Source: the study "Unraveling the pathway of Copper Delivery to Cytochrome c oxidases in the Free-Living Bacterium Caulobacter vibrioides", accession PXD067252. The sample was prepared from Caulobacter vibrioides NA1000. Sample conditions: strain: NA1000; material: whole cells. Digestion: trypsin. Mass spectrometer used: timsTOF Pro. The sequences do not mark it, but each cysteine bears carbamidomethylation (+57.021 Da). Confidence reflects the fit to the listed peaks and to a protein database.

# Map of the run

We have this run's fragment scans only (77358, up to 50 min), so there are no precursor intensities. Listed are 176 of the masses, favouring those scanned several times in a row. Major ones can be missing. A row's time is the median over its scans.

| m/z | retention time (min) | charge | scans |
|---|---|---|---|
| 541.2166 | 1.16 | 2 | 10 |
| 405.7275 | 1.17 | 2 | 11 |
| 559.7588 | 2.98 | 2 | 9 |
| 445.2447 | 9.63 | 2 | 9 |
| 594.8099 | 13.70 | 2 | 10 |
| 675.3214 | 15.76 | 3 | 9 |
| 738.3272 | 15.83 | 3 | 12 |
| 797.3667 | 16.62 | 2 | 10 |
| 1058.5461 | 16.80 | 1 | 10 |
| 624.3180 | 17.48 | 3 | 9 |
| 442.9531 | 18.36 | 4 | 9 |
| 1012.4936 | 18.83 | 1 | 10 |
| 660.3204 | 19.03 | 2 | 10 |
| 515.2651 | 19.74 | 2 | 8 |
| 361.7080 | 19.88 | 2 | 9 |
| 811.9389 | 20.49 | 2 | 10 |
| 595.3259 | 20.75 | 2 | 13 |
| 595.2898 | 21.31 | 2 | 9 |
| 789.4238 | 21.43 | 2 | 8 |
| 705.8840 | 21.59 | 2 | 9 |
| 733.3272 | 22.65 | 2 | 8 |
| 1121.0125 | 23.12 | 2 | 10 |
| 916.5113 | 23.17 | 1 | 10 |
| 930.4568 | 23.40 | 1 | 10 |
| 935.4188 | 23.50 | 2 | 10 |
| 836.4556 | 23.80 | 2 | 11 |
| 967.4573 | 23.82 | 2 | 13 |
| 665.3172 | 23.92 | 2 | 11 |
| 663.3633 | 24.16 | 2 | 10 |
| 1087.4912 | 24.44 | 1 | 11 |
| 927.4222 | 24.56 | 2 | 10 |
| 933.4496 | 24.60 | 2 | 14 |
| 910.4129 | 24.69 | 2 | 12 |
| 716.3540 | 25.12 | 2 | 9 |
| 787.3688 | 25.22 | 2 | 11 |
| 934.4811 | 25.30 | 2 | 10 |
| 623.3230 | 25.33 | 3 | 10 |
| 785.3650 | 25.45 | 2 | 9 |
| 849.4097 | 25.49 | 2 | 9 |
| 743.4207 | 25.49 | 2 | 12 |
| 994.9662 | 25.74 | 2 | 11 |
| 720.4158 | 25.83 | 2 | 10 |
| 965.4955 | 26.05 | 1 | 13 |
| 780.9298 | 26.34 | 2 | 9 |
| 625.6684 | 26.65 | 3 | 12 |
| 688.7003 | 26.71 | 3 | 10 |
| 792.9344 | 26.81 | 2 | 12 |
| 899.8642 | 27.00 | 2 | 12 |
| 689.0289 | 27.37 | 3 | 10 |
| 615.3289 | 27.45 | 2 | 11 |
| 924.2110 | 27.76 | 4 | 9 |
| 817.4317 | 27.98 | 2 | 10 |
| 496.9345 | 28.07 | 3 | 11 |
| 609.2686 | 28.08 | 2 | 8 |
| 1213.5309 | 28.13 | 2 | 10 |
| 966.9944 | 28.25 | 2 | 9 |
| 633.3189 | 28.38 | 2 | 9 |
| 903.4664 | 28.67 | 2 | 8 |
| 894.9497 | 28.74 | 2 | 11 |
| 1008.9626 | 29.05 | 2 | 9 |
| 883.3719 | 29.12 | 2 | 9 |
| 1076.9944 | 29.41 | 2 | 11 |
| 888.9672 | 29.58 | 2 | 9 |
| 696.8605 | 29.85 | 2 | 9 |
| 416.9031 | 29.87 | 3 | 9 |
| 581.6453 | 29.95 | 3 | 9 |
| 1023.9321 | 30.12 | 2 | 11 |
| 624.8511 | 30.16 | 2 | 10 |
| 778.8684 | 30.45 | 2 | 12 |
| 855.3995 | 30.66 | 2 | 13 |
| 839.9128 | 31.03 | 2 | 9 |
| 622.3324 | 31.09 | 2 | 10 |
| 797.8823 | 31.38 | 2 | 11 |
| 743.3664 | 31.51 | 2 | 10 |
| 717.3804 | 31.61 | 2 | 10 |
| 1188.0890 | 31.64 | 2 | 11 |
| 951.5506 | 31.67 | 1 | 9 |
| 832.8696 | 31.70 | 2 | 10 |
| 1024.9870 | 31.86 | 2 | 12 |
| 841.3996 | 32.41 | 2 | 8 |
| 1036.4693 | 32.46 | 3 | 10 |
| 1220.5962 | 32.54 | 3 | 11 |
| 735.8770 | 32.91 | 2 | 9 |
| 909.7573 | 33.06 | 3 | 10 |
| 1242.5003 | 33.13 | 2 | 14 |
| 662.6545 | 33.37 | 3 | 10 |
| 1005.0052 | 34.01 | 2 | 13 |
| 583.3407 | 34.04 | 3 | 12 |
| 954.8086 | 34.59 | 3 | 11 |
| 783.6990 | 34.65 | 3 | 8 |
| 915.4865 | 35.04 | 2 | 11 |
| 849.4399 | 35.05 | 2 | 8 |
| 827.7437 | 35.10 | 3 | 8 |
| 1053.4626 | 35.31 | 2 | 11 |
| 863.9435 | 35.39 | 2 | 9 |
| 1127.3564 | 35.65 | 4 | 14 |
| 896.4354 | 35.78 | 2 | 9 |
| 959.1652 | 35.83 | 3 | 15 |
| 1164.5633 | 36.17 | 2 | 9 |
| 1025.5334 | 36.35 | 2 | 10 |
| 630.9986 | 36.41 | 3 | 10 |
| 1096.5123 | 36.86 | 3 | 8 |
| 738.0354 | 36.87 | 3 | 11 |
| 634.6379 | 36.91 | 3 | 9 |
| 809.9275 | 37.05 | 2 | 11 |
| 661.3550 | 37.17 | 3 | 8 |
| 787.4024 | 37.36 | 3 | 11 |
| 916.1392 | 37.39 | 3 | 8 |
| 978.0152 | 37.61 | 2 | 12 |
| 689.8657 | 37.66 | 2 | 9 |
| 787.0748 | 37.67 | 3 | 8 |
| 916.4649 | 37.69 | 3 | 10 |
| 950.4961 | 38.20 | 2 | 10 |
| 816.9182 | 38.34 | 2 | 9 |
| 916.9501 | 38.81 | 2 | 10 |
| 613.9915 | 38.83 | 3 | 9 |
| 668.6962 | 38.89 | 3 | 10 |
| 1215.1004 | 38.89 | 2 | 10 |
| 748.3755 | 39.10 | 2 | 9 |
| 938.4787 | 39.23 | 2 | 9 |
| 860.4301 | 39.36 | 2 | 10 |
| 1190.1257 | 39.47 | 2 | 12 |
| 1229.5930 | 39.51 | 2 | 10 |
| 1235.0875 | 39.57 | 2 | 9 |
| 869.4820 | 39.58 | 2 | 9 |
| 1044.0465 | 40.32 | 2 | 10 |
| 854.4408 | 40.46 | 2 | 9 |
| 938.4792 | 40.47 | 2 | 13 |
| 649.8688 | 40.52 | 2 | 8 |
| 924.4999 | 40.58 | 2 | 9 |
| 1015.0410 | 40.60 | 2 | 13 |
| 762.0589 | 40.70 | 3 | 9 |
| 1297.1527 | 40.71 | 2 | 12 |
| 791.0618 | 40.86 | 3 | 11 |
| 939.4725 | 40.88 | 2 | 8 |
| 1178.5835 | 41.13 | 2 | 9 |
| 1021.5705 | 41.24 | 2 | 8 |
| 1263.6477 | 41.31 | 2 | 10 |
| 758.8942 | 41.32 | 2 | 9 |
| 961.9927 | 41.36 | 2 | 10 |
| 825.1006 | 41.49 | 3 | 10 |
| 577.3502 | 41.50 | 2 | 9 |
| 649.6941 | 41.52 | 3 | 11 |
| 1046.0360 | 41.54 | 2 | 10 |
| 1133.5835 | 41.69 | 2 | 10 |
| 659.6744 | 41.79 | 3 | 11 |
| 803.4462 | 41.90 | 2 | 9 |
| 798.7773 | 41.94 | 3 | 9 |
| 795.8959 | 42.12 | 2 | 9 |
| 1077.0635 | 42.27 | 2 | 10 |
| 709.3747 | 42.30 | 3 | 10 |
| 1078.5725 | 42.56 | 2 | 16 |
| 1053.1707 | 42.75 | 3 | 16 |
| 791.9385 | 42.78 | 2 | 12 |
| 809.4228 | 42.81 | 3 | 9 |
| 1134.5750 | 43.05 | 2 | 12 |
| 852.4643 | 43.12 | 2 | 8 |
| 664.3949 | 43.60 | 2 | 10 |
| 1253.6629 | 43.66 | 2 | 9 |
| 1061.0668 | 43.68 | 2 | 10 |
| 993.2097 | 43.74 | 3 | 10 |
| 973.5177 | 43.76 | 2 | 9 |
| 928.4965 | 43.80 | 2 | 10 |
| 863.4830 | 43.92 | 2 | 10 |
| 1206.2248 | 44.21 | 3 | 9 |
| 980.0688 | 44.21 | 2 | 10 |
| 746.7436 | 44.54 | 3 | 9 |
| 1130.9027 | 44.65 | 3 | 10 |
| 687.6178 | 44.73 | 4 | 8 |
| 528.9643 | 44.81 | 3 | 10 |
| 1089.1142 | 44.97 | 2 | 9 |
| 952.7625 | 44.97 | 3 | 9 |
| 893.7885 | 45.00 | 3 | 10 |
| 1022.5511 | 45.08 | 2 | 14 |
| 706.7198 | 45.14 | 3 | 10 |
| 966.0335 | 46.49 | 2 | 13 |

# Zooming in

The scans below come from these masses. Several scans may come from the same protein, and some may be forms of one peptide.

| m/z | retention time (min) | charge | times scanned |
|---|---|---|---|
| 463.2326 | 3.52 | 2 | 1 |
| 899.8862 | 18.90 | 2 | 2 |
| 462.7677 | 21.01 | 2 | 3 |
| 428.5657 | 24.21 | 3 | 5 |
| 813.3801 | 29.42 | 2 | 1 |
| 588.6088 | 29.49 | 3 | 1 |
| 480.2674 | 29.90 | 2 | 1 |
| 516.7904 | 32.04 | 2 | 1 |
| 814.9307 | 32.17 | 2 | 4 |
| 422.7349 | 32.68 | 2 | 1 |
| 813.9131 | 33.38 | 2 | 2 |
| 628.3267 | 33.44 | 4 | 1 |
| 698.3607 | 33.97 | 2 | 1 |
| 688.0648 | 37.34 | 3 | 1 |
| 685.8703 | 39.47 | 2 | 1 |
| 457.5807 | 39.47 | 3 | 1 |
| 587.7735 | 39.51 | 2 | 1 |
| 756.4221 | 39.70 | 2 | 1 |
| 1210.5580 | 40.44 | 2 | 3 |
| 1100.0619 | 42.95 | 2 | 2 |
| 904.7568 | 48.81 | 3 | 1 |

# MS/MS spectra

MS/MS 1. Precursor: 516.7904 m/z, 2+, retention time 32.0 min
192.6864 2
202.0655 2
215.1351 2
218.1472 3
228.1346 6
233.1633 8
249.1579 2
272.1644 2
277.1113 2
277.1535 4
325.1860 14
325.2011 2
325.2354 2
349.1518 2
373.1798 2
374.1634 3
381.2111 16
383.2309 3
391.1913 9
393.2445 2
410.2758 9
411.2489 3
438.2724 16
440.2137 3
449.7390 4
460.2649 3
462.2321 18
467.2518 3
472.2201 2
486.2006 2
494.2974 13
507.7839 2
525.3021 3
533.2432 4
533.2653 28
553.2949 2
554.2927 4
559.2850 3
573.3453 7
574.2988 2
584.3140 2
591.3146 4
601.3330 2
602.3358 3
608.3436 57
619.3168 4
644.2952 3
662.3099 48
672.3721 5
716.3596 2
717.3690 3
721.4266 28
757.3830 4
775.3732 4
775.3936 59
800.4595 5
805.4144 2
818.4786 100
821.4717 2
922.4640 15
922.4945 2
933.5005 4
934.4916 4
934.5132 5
Sequence: VDPINIYAK, probability 99%
From: YnbE-like lipoprotein (CCNA_03666, A0A0H3CDP7)
Peaks accounted for:
218.1472	y2
381.2111	y3
494.2974	y4
608.3436	y5
721.4266	y6
818.4786	y7
933.5005	y8
467.2518	y8^2
591.3146	y5-NH3
507.7839	parent-H2O^2
325.1860	internal PIN
438.2724	internal PINI
440.2137	internal DPIN
462.2321	internal NIYA
601.3330	internal PINIY
672.3721	internal PINIYA

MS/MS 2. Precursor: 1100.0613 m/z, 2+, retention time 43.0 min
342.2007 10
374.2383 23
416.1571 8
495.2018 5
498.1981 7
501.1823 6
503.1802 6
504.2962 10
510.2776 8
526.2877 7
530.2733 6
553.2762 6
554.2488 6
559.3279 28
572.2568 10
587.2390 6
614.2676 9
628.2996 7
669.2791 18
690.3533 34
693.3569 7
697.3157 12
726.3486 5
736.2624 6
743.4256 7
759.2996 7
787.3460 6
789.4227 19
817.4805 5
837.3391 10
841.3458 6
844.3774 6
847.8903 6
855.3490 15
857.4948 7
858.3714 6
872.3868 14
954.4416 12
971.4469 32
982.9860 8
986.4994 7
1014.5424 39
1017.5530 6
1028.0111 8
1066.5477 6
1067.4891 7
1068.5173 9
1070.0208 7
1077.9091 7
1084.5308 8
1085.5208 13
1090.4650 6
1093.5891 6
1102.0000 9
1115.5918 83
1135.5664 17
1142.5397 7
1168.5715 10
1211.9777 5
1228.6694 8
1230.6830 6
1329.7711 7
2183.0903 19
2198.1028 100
Sequence: VELDDNWVITPQVMGQVQK, probability 99%
From: TonB-dependent receptor (CCNA_03227, A0A0H3CB54)
Peaks accounted for:
374.2383	y3
559.3279	y5
690.3533	y6
789.4227	y7
1014.5424	y9
1115.5918	y10
1228.6694	y11
342.2007	b3
572.2568	b5
872.3868	b7
971.4469	b8
1084.5308	b9
554.2488	b5-H2O
669.2791	b6-NH3
855.3490	b7-NH3
1067.4891	b9-NH3
1168.5715	b10-NH3
844.3774	a7
416.1571	internal DNW

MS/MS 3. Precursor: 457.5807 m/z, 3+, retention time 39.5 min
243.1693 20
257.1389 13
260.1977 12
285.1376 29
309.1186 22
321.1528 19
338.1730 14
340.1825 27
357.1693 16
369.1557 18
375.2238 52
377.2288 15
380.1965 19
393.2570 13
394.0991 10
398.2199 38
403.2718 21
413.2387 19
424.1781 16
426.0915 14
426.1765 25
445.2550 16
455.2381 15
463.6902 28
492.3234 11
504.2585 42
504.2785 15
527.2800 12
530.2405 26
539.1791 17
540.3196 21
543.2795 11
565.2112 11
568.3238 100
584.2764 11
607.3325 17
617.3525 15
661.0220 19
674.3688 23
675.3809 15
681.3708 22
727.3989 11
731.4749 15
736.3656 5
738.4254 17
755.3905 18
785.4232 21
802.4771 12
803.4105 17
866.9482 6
Sequence: FHIGLEGIEDLK, probability 99%
From: Cystathionine beta-lyase (CCNA_01491, A0A0H3C825)
Peaks accounted for:
260.1977	y2
375.2238	y3
504.2585	y4
617.3525	y5
674.3688	y6
803.4105	y7
285.1376	b2
398.2199	b3
455.2381	b4
568.3238	b5
243.1693	y2-NH3
340.1825	b6-H2O^2
736.3656	b7-H2O
257.1389	a2
413.2387	internal IGLE

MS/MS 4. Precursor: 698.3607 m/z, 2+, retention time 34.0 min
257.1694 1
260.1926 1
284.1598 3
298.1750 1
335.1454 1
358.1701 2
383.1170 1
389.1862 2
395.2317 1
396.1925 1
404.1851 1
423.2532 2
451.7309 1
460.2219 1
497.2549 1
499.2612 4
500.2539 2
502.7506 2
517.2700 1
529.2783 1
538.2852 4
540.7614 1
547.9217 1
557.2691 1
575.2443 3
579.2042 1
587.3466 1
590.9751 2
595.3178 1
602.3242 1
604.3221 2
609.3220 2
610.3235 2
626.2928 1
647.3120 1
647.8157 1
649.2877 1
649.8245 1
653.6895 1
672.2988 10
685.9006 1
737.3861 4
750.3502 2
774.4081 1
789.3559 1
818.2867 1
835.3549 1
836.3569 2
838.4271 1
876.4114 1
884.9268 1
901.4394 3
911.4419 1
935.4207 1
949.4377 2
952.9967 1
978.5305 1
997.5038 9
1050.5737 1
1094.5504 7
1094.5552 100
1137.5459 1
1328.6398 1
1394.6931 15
Sequence: STLPPYQADYLK, probability 98%
From: TonB-dependent receptor (CCNA_03227, A0A0H3CB54)
Peaks accounted for:
260.1926	y2
423.2532	y3
538.2852	y4
609.3220	y5
737.3861	y6
997.5038	y8
499.2612	y8^2
1094.5504	y9
604.3221	y10^2
595.3178	y10-H2O^2
284.1598	b3-H2O

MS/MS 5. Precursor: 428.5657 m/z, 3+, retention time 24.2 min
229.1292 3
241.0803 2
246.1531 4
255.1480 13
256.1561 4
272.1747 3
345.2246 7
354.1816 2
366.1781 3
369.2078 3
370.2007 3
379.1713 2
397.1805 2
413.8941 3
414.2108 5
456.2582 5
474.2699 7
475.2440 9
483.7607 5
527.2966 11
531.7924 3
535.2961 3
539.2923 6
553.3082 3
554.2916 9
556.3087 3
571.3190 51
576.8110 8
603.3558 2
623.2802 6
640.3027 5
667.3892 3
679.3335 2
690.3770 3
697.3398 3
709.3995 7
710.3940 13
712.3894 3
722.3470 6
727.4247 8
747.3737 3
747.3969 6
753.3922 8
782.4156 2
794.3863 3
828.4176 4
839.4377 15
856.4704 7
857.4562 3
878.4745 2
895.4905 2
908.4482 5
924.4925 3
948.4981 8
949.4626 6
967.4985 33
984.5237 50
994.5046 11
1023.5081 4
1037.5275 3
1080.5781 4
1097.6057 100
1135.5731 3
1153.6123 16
Sequence: WLQERPEVAR, probability 99%
From: Cystathionine beta-lyase (CCNA_01491, A0A0H3C825)
Peaks accounted for:
246.1531	y2
345.2246	y3
474.2699	y4
571.3190	y5
727.4247	y6
856.4704	y7
984.5237	y8
1097.6057	y9
229.1292	y2-NH3
456.2582	y4-H2O
553.3082	y5-H2O
554.2916	y5-NH3
709.3995	y6-H2O
710.3940	y6-NH3
839.4377	y7-NH3
967.4985	y8-NH3
483.7607	y8-H2O^2
1080.5781	y9-NH3
272.1747	a2
414.2108	internal QER
527.2966	internal LQER

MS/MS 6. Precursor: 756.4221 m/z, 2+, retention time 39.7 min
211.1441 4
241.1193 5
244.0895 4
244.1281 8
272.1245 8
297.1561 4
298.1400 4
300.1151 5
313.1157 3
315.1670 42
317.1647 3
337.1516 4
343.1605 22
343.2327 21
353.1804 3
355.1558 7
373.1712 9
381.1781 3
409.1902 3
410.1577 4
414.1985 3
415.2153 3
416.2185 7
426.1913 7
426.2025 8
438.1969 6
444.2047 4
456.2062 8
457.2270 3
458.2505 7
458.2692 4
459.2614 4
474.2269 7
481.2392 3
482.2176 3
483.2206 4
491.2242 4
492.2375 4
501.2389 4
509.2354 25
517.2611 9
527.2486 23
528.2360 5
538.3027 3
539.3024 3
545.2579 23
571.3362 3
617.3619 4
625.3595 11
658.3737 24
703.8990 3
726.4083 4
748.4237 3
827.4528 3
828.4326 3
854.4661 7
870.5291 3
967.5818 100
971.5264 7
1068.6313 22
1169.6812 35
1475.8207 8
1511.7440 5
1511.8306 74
Sequence: unknown

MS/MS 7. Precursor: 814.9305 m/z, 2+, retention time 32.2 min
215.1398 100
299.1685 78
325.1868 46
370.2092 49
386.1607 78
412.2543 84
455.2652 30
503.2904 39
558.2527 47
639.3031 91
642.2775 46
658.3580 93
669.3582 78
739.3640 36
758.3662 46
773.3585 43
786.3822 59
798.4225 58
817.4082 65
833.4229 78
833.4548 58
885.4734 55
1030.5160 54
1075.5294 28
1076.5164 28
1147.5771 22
Sequence: AVAGALADQETVIEGGK, probability 90%
From: NAD-dependent formate dehydrogenase alpha subunit (CCNA_01301, A0A0H3C930)
Peaks accounted for:
1075.5294	y10
299.1685	b4
370.2092	b5
669.3582	b8

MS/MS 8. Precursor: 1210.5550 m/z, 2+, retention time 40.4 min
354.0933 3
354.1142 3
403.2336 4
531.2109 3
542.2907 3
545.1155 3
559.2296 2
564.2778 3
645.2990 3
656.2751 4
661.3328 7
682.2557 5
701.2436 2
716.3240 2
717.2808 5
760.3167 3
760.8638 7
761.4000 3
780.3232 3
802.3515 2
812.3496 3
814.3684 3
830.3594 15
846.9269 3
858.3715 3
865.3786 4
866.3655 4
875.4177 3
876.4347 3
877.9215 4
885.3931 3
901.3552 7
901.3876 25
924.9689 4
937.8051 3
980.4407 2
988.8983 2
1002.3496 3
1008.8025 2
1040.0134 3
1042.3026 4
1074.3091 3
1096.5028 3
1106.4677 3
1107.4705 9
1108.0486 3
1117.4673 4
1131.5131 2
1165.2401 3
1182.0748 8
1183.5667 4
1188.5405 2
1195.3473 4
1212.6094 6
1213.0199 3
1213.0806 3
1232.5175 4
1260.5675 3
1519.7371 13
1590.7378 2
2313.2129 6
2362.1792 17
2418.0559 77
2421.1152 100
Sequence: SAEQDGELAPPYWTDVPYPER, probability 90%
From: Uncharacterized protein (CCNA_00259, A0A0H3C362)
Peaks accounted for:
564.2778	y4
661.3328	y5
875.4177	y7
1519.7371	y12
1590.7378	y13
1131.5131	y19^2
531.2109	b5
717.2808	b7
830.3594	b8
901.3876	b9
812.3496	b8-H2O
980.4407	b10-H2O

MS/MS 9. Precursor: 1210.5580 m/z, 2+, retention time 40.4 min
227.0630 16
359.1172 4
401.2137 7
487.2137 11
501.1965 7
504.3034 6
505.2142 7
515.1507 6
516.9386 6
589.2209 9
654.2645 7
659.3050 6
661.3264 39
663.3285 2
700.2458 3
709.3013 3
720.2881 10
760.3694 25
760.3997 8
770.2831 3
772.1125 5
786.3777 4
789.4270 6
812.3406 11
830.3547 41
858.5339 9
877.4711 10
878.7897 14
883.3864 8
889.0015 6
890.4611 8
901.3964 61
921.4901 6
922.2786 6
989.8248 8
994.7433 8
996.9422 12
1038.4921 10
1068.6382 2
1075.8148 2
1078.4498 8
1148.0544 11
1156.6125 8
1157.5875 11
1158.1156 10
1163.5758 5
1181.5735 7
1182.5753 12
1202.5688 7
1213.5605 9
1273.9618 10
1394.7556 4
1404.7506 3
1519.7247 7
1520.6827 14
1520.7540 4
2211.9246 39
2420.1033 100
Same precursor as scan 8 and at about the same time. Shared peaks include scan 8's b8, b9, y5 and y12.
Sequence: SAEQDGELAPPYWTDVPYPER, probability 90%
From: Uncharacterized protein (CCNA_00259, A0A0H3C362)
Peaks accounted for:
401.2137	y3
661.3264	y5
760.3997	y6
1519.7247	y12
760.3694	y12^2
830.3547	b8
901.3964	b9
700.2458	b7-NH3
812.3406	b8-H2O
883.3864	b9-H2O
1078.4498	b11-NH3
2420.1033	parent

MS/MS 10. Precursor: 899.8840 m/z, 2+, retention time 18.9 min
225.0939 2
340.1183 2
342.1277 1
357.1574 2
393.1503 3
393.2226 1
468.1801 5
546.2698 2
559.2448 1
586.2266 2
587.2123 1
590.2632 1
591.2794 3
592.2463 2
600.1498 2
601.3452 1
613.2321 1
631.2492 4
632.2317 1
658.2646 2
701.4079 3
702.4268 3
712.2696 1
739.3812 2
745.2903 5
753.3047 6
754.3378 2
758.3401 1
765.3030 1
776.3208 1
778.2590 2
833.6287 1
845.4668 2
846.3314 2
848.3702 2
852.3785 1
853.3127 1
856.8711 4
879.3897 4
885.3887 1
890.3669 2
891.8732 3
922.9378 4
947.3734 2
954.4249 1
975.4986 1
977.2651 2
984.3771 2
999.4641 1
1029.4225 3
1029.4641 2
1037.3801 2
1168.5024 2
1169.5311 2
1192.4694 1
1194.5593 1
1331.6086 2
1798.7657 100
Sequence: SHDQYNTTVYGQDDR, probability 99%
From: NAD-dependent formate dehydrogenase alpha subunit (CCNA_01301, A0A0H3C930)
Peaks accounted for:
590.2632	y5
753.3047	y6
852.3785	y7
1168.5024	y10
1331.6086	y11
225.0939	b2
340.1183	b3
468.1801	b4
631.2492	b5
745.2903	b6
846.3314	b7
947.3734	b8
613.2321	b5-H2O
1029.4225	b9-NH3
1192.4694	b10-NH3

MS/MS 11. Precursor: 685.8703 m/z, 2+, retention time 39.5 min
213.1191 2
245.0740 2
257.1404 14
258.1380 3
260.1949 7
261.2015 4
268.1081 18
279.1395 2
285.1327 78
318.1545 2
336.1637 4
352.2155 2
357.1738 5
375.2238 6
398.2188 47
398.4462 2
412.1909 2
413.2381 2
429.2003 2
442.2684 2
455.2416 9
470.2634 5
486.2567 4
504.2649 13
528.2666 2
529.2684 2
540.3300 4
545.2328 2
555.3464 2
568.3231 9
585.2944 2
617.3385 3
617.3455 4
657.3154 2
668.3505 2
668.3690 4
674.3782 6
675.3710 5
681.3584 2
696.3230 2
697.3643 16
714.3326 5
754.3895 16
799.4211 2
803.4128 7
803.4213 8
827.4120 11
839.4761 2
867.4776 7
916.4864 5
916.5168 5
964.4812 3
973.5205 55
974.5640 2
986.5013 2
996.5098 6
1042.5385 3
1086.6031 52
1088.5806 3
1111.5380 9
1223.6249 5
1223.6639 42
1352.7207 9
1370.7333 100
Same neutral mass as scan 3, at another charge and at about the same time. Recurring here: scan 3's b4, b5, y2, y3, y4, y5, y6 and y7.
Sequence: FHIGLEGIEDLK, probability 99%
From: Cystathionine beta-lyase (CCNA_01491, A0A0H3C825)
Peaks accounted for:
260.1949	y2
375.2238	y3
504.2649	y4
617.3455	y5
674.3782	y6
803.4128	y7
916.4864	y8
973.5205	y9
1086.6031	y10
1223.6639	y11
285.1327	b2
398.2188	b3
455.2416	b4
568.3231	b5
697.3643	b6
754.3895	b7
867.4776	b8
996.5098	b9
1111.5380	b10
486.2567	y4-H2O
257.1404	a2
540.3300	a5
839.4761	a8
1370.7333	parent
245.0740	internal ED
357.1738	internal GLEG
413.2381	internal IGLE
429.2003	internal EGIE

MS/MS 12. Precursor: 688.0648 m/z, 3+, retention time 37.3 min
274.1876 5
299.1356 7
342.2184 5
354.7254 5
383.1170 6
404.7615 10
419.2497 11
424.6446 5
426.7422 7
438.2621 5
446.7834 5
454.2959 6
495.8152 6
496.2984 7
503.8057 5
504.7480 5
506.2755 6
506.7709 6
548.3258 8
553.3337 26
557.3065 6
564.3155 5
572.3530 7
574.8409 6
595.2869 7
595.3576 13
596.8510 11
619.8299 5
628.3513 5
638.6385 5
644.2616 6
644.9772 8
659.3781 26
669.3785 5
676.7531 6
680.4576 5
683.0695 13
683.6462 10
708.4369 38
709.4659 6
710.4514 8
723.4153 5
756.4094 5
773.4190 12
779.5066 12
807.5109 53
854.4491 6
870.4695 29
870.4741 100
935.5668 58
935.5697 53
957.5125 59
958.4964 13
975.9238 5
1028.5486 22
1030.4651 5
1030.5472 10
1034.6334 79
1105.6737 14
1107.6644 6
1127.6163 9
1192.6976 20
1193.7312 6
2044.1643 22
Sequence: VRPLELVQVASPNSGQIVR, probability 99%
From: RND family efflux transporter, MFP subunit (CCNA_00979, A0A0H3C6V7)
Peaks accounted for:
274.1876	y2
572.3530	y5
659.3781	y6
773.4190	y7
870.4741	y8
957.5125	y9
1028.5486	y10
1127.6163	y11
564.3155	y11^2
628.3513	y12^2
595.3576	b5
708.4369	b6
354.7254	b6^2
807.5109	b7
935.5668	b8
1034.6334	b9
1105.6737	b10
553.3337	b10^2
1192.6976	b11
596.8510	b11^2
756.4094	y7-NH3
426.7422	y8-H2O^2
619.8299	y12-NH3^2
299.1356	internal SPN

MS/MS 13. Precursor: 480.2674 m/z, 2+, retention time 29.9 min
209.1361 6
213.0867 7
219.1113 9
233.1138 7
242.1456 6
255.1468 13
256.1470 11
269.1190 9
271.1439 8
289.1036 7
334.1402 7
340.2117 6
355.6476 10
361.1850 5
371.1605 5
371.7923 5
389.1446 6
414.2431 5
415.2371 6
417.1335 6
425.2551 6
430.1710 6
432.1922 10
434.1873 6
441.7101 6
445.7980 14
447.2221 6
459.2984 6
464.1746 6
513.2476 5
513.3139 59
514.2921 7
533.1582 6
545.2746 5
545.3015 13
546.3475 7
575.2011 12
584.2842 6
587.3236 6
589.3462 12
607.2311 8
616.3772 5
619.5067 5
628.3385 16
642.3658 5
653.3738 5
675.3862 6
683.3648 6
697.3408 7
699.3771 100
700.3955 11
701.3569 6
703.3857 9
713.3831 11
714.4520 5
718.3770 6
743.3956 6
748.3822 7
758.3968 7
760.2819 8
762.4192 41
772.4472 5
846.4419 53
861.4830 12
Sequence: IFADVAAPR, probability 99%
From: Uncharacterized protein (CCNA_00259, A0A0H3C362)
Peaks accounted for:
414.2431	y4
513.3139	y5
628.3385	y6
699.3771	y7
846.4419	y8
447.2221	b4
255.1468	y2-NH3
334.1402	internal FAD

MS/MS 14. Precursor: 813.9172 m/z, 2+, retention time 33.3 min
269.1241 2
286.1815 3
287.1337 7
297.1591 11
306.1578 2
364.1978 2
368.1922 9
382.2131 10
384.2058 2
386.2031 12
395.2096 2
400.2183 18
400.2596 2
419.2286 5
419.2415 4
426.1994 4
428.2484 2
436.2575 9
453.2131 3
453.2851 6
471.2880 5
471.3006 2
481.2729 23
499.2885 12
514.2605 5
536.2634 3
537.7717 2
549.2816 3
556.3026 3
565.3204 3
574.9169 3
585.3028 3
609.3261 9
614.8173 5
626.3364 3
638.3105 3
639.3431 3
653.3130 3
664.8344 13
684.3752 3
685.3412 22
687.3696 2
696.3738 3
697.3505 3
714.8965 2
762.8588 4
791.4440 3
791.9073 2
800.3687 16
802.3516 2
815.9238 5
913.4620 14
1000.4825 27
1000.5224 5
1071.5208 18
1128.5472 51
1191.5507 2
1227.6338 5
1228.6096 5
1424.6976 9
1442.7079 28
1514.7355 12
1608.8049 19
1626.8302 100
Sequence: unknown

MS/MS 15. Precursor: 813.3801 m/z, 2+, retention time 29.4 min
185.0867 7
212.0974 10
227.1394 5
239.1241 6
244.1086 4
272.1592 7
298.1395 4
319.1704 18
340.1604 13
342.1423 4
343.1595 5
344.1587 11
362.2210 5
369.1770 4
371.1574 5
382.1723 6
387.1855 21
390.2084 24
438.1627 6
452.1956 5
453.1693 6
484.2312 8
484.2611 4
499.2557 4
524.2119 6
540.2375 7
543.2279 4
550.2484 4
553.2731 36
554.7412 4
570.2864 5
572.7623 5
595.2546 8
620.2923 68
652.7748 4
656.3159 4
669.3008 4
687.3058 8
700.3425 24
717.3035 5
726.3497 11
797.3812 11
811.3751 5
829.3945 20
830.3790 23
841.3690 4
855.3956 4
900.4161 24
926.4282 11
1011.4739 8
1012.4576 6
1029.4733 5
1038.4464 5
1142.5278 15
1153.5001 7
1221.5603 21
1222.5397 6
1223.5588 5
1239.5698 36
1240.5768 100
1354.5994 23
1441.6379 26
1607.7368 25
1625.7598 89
Sequence: ALSDPNQAEFYASGR, probability 99%
From: NAD-dependent formate dehydrogenase alpha subunit (CCNA_01301, A0A0H3C930)
Peaks accounted for:
319.1704	y3
390.2084	y4
553.2731	y5
700.3425	y6
829.3945	y7
900.4161	y8
1142.5278	y10
1239.5698	y11
620.2923	y11^2
1354.5994	y12
1441.6379	y13
272.1592	b3
387.1855	b4
484.2312	b5
726.3497	b7
797.3812	b8
926.4282	b9
811.3751	y7-H2O
1221.5603	y11-H2O
1222.5397	y11-NH3
669.3008	y12-NH3^2
369.1770	b4-H2O
1625.7598	parent
340.1604	internal PNQ
540.2375	internal PNQAE
687.3058	internal PNQAEF

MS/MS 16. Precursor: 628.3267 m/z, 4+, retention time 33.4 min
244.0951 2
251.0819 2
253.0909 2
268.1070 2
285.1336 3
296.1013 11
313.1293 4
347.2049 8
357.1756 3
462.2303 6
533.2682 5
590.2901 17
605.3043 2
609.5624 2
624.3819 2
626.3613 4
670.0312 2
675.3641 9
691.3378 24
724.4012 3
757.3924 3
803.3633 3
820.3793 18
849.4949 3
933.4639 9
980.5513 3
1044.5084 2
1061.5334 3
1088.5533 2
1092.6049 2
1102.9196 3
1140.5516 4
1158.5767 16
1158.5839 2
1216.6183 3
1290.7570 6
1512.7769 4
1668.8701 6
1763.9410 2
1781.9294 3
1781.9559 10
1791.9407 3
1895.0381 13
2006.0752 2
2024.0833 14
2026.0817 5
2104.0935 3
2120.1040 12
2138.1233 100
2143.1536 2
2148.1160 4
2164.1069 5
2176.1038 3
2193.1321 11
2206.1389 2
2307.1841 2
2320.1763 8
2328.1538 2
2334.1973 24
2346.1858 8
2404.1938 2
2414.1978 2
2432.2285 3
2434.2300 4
Sequence: unknown

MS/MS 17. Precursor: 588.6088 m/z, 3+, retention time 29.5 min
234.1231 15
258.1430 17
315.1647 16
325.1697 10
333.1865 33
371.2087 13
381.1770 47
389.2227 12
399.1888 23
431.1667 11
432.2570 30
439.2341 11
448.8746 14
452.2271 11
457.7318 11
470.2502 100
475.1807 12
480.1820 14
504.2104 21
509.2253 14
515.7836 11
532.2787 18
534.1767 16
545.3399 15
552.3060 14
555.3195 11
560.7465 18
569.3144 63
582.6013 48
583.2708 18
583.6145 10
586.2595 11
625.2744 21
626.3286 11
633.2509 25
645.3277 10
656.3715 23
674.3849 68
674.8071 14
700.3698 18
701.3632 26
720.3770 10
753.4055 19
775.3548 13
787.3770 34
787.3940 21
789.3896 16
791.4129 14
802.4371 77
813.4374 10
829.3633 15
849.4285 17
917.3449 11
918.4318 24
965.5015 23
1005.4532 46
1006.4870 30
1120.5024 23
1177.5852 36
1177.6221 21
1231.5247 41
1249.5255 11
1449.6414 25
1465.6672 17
Sequence: QSVTVEDSMSMVHASR, probability 99%
From: NAD-dependent formate dehydrogenase alpha subunit (CCNA_01301, A0A0H3C930)
Peaks accounted for:
333.1865	y3
470.2502	y4
569.3144	y5
700.3698	y6
787.3940	y7
918.4318	y8
1005.4532	y9
1120.5024	y10
560.7465	y10^2
1249.5255	y11
625.2744	y11^2
674.8071	y12^2
1449.6414	y13
315.1647	b3
1231.5247	y11-H2O
399.1888	b4-NH3
829.3633	b8-NH3
582.6013	parent-H2O^3
Probably mixed in: DPYQELGVTR (2+), giving y4 432.2570, b4 504.2104, y5 545.3399, b5 633.2509, y6 674.3849, y7 802.4371, y8 965.5015

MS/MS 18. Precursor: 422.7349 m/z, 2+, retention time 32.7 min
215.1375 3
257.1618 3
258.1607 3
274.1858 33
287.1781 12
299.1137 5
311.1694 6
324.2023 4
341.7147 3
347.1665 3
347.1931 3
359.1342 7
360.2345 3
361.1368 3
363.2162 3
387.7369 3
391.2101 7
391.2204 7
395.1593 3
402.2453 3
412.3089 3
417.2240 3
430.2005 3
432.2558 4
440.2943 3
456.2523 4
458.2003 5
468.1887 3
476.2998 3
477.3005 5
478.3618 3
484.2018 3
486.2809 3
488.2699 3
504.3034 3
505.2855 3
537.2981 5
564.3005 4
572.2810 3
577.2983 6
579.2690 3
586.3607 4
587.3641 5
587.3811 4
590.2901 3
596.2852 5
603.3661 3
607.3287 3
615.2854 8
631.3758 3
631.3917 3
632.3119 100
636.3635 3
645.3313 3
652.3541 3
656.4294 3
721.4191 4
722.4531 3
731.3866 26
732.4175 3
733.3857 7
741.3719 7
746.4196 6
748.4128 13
Sequence: LVGWDVR, probability 90%
From: TonB-dependent receptor (CCNA_03227, A0A0H3CB54)
Peaks accounted for:
274.1858	y2
632.3119	y5
731.3866	y6
456.2523	b4
257.1618	y2-NH3
615.2854	y5-NH3
652.3541	b6-H2O
359.1342	internal GWD
458.2003	internal VGWD

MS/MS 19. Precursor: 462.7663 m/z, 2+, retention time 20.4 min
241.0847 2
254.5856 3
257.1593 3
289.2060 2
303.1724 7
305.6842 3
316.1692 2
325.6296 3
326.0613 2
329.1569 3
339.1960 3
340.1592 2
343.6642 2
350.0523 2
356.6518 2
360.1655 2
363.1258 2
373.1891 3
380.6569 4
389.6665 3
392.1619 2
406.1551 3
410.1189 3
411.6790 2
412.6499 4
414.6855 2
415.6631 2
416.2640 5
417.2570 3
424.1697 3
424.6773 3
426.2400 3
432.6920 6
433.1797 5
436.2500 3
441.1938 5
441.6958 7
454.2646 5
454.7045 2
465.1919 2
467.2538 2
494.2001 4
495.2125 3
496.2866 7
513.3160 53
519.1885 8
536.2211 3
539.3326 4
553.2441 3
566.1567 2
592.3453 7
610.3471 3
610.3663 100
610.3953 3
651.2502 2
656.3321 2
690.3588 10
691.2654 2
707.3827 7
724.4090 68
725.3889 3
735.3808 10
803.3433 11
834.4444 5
Sequence: TVNPPIQR, probability 99%
From: Cystathionine beta-lyase (CCNA_01491, A0A0H3C825)
Peaks accounted for:
303.1724	y2
416.2640	y3
513.3160	y4
257.1593	y4^2
610.3663	y5
305.6842	y5^2
724.4090	y6
496.2866	y4-NH3
707.3827	y6-NH3

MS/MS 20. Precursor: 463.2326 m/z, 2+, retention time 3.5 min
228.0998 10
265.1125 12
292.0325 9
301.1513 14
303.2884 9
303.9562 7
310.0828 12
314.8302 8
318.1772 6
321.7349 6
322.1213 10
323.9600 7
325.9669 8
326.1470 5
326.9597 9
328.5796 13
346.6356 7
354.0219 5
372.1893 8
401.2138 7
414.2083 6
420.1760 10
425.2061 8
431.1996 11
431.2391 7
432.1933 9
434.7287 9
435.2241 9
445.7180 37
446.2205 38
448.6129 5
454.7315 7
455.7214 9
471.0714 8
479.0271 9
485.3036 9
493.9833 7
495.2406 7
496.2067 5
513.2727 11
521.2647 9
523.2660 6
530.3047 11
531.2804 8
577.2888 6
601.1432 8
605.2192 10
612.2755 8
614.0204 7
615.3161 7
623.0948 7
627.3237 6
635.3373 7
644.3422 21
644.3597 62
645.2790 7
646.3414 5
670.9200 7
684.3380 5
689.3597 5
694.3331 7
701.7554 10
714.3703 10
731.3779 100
Sequence: GHSNVQGAR, probability 99%
From: NAD-dependent formate dehydrogenase alpha subunit (CCNA_01301, A0A0H3C930)
Peaks accounted for:
431.2391	y4
530.3047	y5
644.3422	y6
731.3779	y7
434.7287	y8^2
495.2406	b5
414.2083	y4-NH3
513.2727	y5-NH3
627.3237	y6-NH3
301.1513	internal SNV

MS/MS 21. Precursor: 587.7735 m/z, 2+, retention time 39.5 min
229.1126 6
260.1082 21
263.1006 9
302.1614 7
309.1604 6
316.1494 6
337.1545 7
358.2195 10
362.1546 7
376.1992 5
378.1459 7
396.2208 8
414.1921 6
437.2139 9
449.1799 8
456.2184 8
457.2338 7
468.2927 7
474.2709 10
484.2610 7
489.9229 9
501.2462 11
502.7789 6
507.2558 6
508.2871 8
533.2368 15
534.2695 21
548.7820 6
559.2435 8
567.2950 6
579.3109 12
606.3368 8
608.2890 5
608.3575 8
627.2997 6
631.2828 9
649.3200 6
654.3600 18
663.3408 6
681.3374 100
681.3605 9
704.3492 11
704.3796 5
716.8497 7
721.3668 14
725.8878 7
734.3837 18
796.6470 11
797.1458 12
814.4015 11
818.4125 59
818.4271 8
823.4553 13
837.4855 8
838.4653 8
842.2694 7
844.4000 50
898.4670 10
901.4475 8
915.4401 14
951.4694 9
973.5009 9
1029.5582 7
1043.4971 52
Sequence: MGAAYFDMLR, probability 99%
From: DUF1800 domain-containing protein (CCNA_02497, A0A0H3CAT6)
Peaks accounted for:
534.2695	y4
681.3374	y5
844.4000	y6
915.4401	y7
1043.4971	y9
260.1082	b3
414.1921	y6-NH3^2

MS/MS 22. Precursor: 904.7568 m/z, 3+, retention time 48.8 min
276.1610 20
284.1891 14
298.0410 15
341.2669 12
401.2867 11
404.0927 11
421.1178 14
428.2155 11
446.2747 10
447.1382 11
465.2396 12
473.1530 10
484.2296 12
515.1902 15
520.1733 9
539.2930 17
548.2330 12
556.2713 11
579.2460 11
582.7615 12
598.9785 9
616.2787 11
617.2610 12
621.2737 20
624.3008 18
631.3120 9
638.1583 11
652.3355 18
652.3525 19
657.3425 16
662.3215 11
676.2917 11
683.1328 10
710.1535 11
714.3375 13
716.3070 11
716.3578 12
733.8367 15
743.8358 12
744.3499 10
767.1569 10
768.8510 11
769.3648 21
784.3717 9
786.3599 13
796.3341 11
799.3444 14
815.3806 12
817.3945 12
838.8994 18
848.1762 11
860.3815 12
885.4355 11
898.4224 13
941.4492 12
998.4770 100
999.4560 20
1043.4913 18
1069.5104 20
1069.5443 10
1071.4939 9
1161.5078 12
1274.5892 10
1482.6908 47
Sequence: no peptide assigned

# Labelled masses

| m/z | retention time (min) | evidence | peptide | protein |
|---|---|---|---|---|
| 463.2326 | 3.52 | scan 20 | GHSNVQGAR | NAD-dependent formate dehydrogenase alpha subunit (A0A0H3C930) |
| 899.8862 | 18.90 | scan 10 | SHDQYNTTVYGQDDR | NAD-dependent formate dehydrogenase alpha subunit (A0A0H3C930) |
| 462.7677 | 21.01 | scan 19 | TVNPPIQR | Cystathionine beta-lyase (A0A0H3C825) |
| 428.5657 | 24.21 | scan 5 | WLQERPEVAR | Cystathionine beta-lyase (A0A0H3C825) |
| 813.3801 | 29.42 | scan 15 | ALSDPNQAEFYASGR | NAD-dependent formate dehydrogenase alpha subunit (A0A0H3C930) |
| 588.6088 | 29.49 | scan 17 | QSVTVEDSMSMVHASR | NAD-dependent formate dehydrogenase alpha subunit (A0A0H3C930) |
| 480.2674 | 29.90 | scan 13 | IFADVAAPR | Uncharacterized protein (A0A0H3C362) |
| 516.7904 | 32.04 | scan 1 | VDPINIYAK | YnbE-like lipoprotein (A0A0H3CDP7) |
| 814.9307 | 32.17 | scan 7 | AVAGALADQETVIEGGK | NAD-dependent formate dehydrogenase alpha subunit (A0A0H3C930) |
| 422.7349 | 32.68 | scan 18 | LVGWDVR | TonB-dependent receptor (A0A0H3CB54) |
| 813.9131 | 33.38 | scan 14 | unknown | - |
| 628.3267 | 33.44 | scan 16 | unknown | - |
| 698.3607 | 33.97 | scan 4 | STLPPYQADYLK | TonB-dependent receptor (A0A0H3CB54) |
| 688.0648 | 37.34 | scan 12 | VRPLELVQVASPNSGQIVR | RND family efflux transporter, MFP subunit (A0A0H3C6V7) |
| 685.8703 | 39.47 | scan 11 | FHIGLEGIEDLK | Cystathionine beta-lyase (A0A0H3C825) |
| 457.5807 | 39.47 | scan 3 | FHIGLEGIEDLK | Cystathionine beta-lyase (A0A0H3C825) |
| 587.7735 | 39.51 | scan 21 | MGAAYFDMLR | DUF1800 domain-containing protein (A0A0H3CAT6) |
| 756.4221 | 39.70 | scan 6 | unknown | - |
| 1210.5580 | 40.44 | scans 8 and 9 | SAEQDGELAPPYWTDVPYPER | Uncharacterized protein (A0A0H3C362) |
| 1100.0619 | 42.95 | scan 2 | VELDDNWVITPQVMGQVQK | TonB-dependent receptor (A0A0H3CB54) |
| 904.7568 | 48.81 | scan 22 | unknown | - |

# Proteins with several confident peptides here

- Scans 2, 4 and 18: 3 peptides of TonB-dependent receptor (CCNA_03227, A0A0H3CB54). These scans cover residues 213-219, 270-288 and 554-565 of its 796 residues.
- Scans 3, 5, 11 and 19: 3 peptides of Cystathionine beta-lyase (CCNA_01491, A0A0H3C825). These scans cover residues 20-27, 267-276 and 360-371 of its 386 residues.
- Scans 7, 10, 15, 17 and 20: 5 peptides of NAD-dependent formate dehydrogenase alpha subunit (CCNA_01301, A0A0H3C930). These scans cover residues 24-40, 144-158, 403-411, 522-537 and 650-664 of its 762 residues.
- Scans 8, 9 and 13: 2 peptides of Uncharacterized protein (CCNA_00259, A0A0H3C362). These scans cover residues 17-25 and 178-198 of its 236 residues.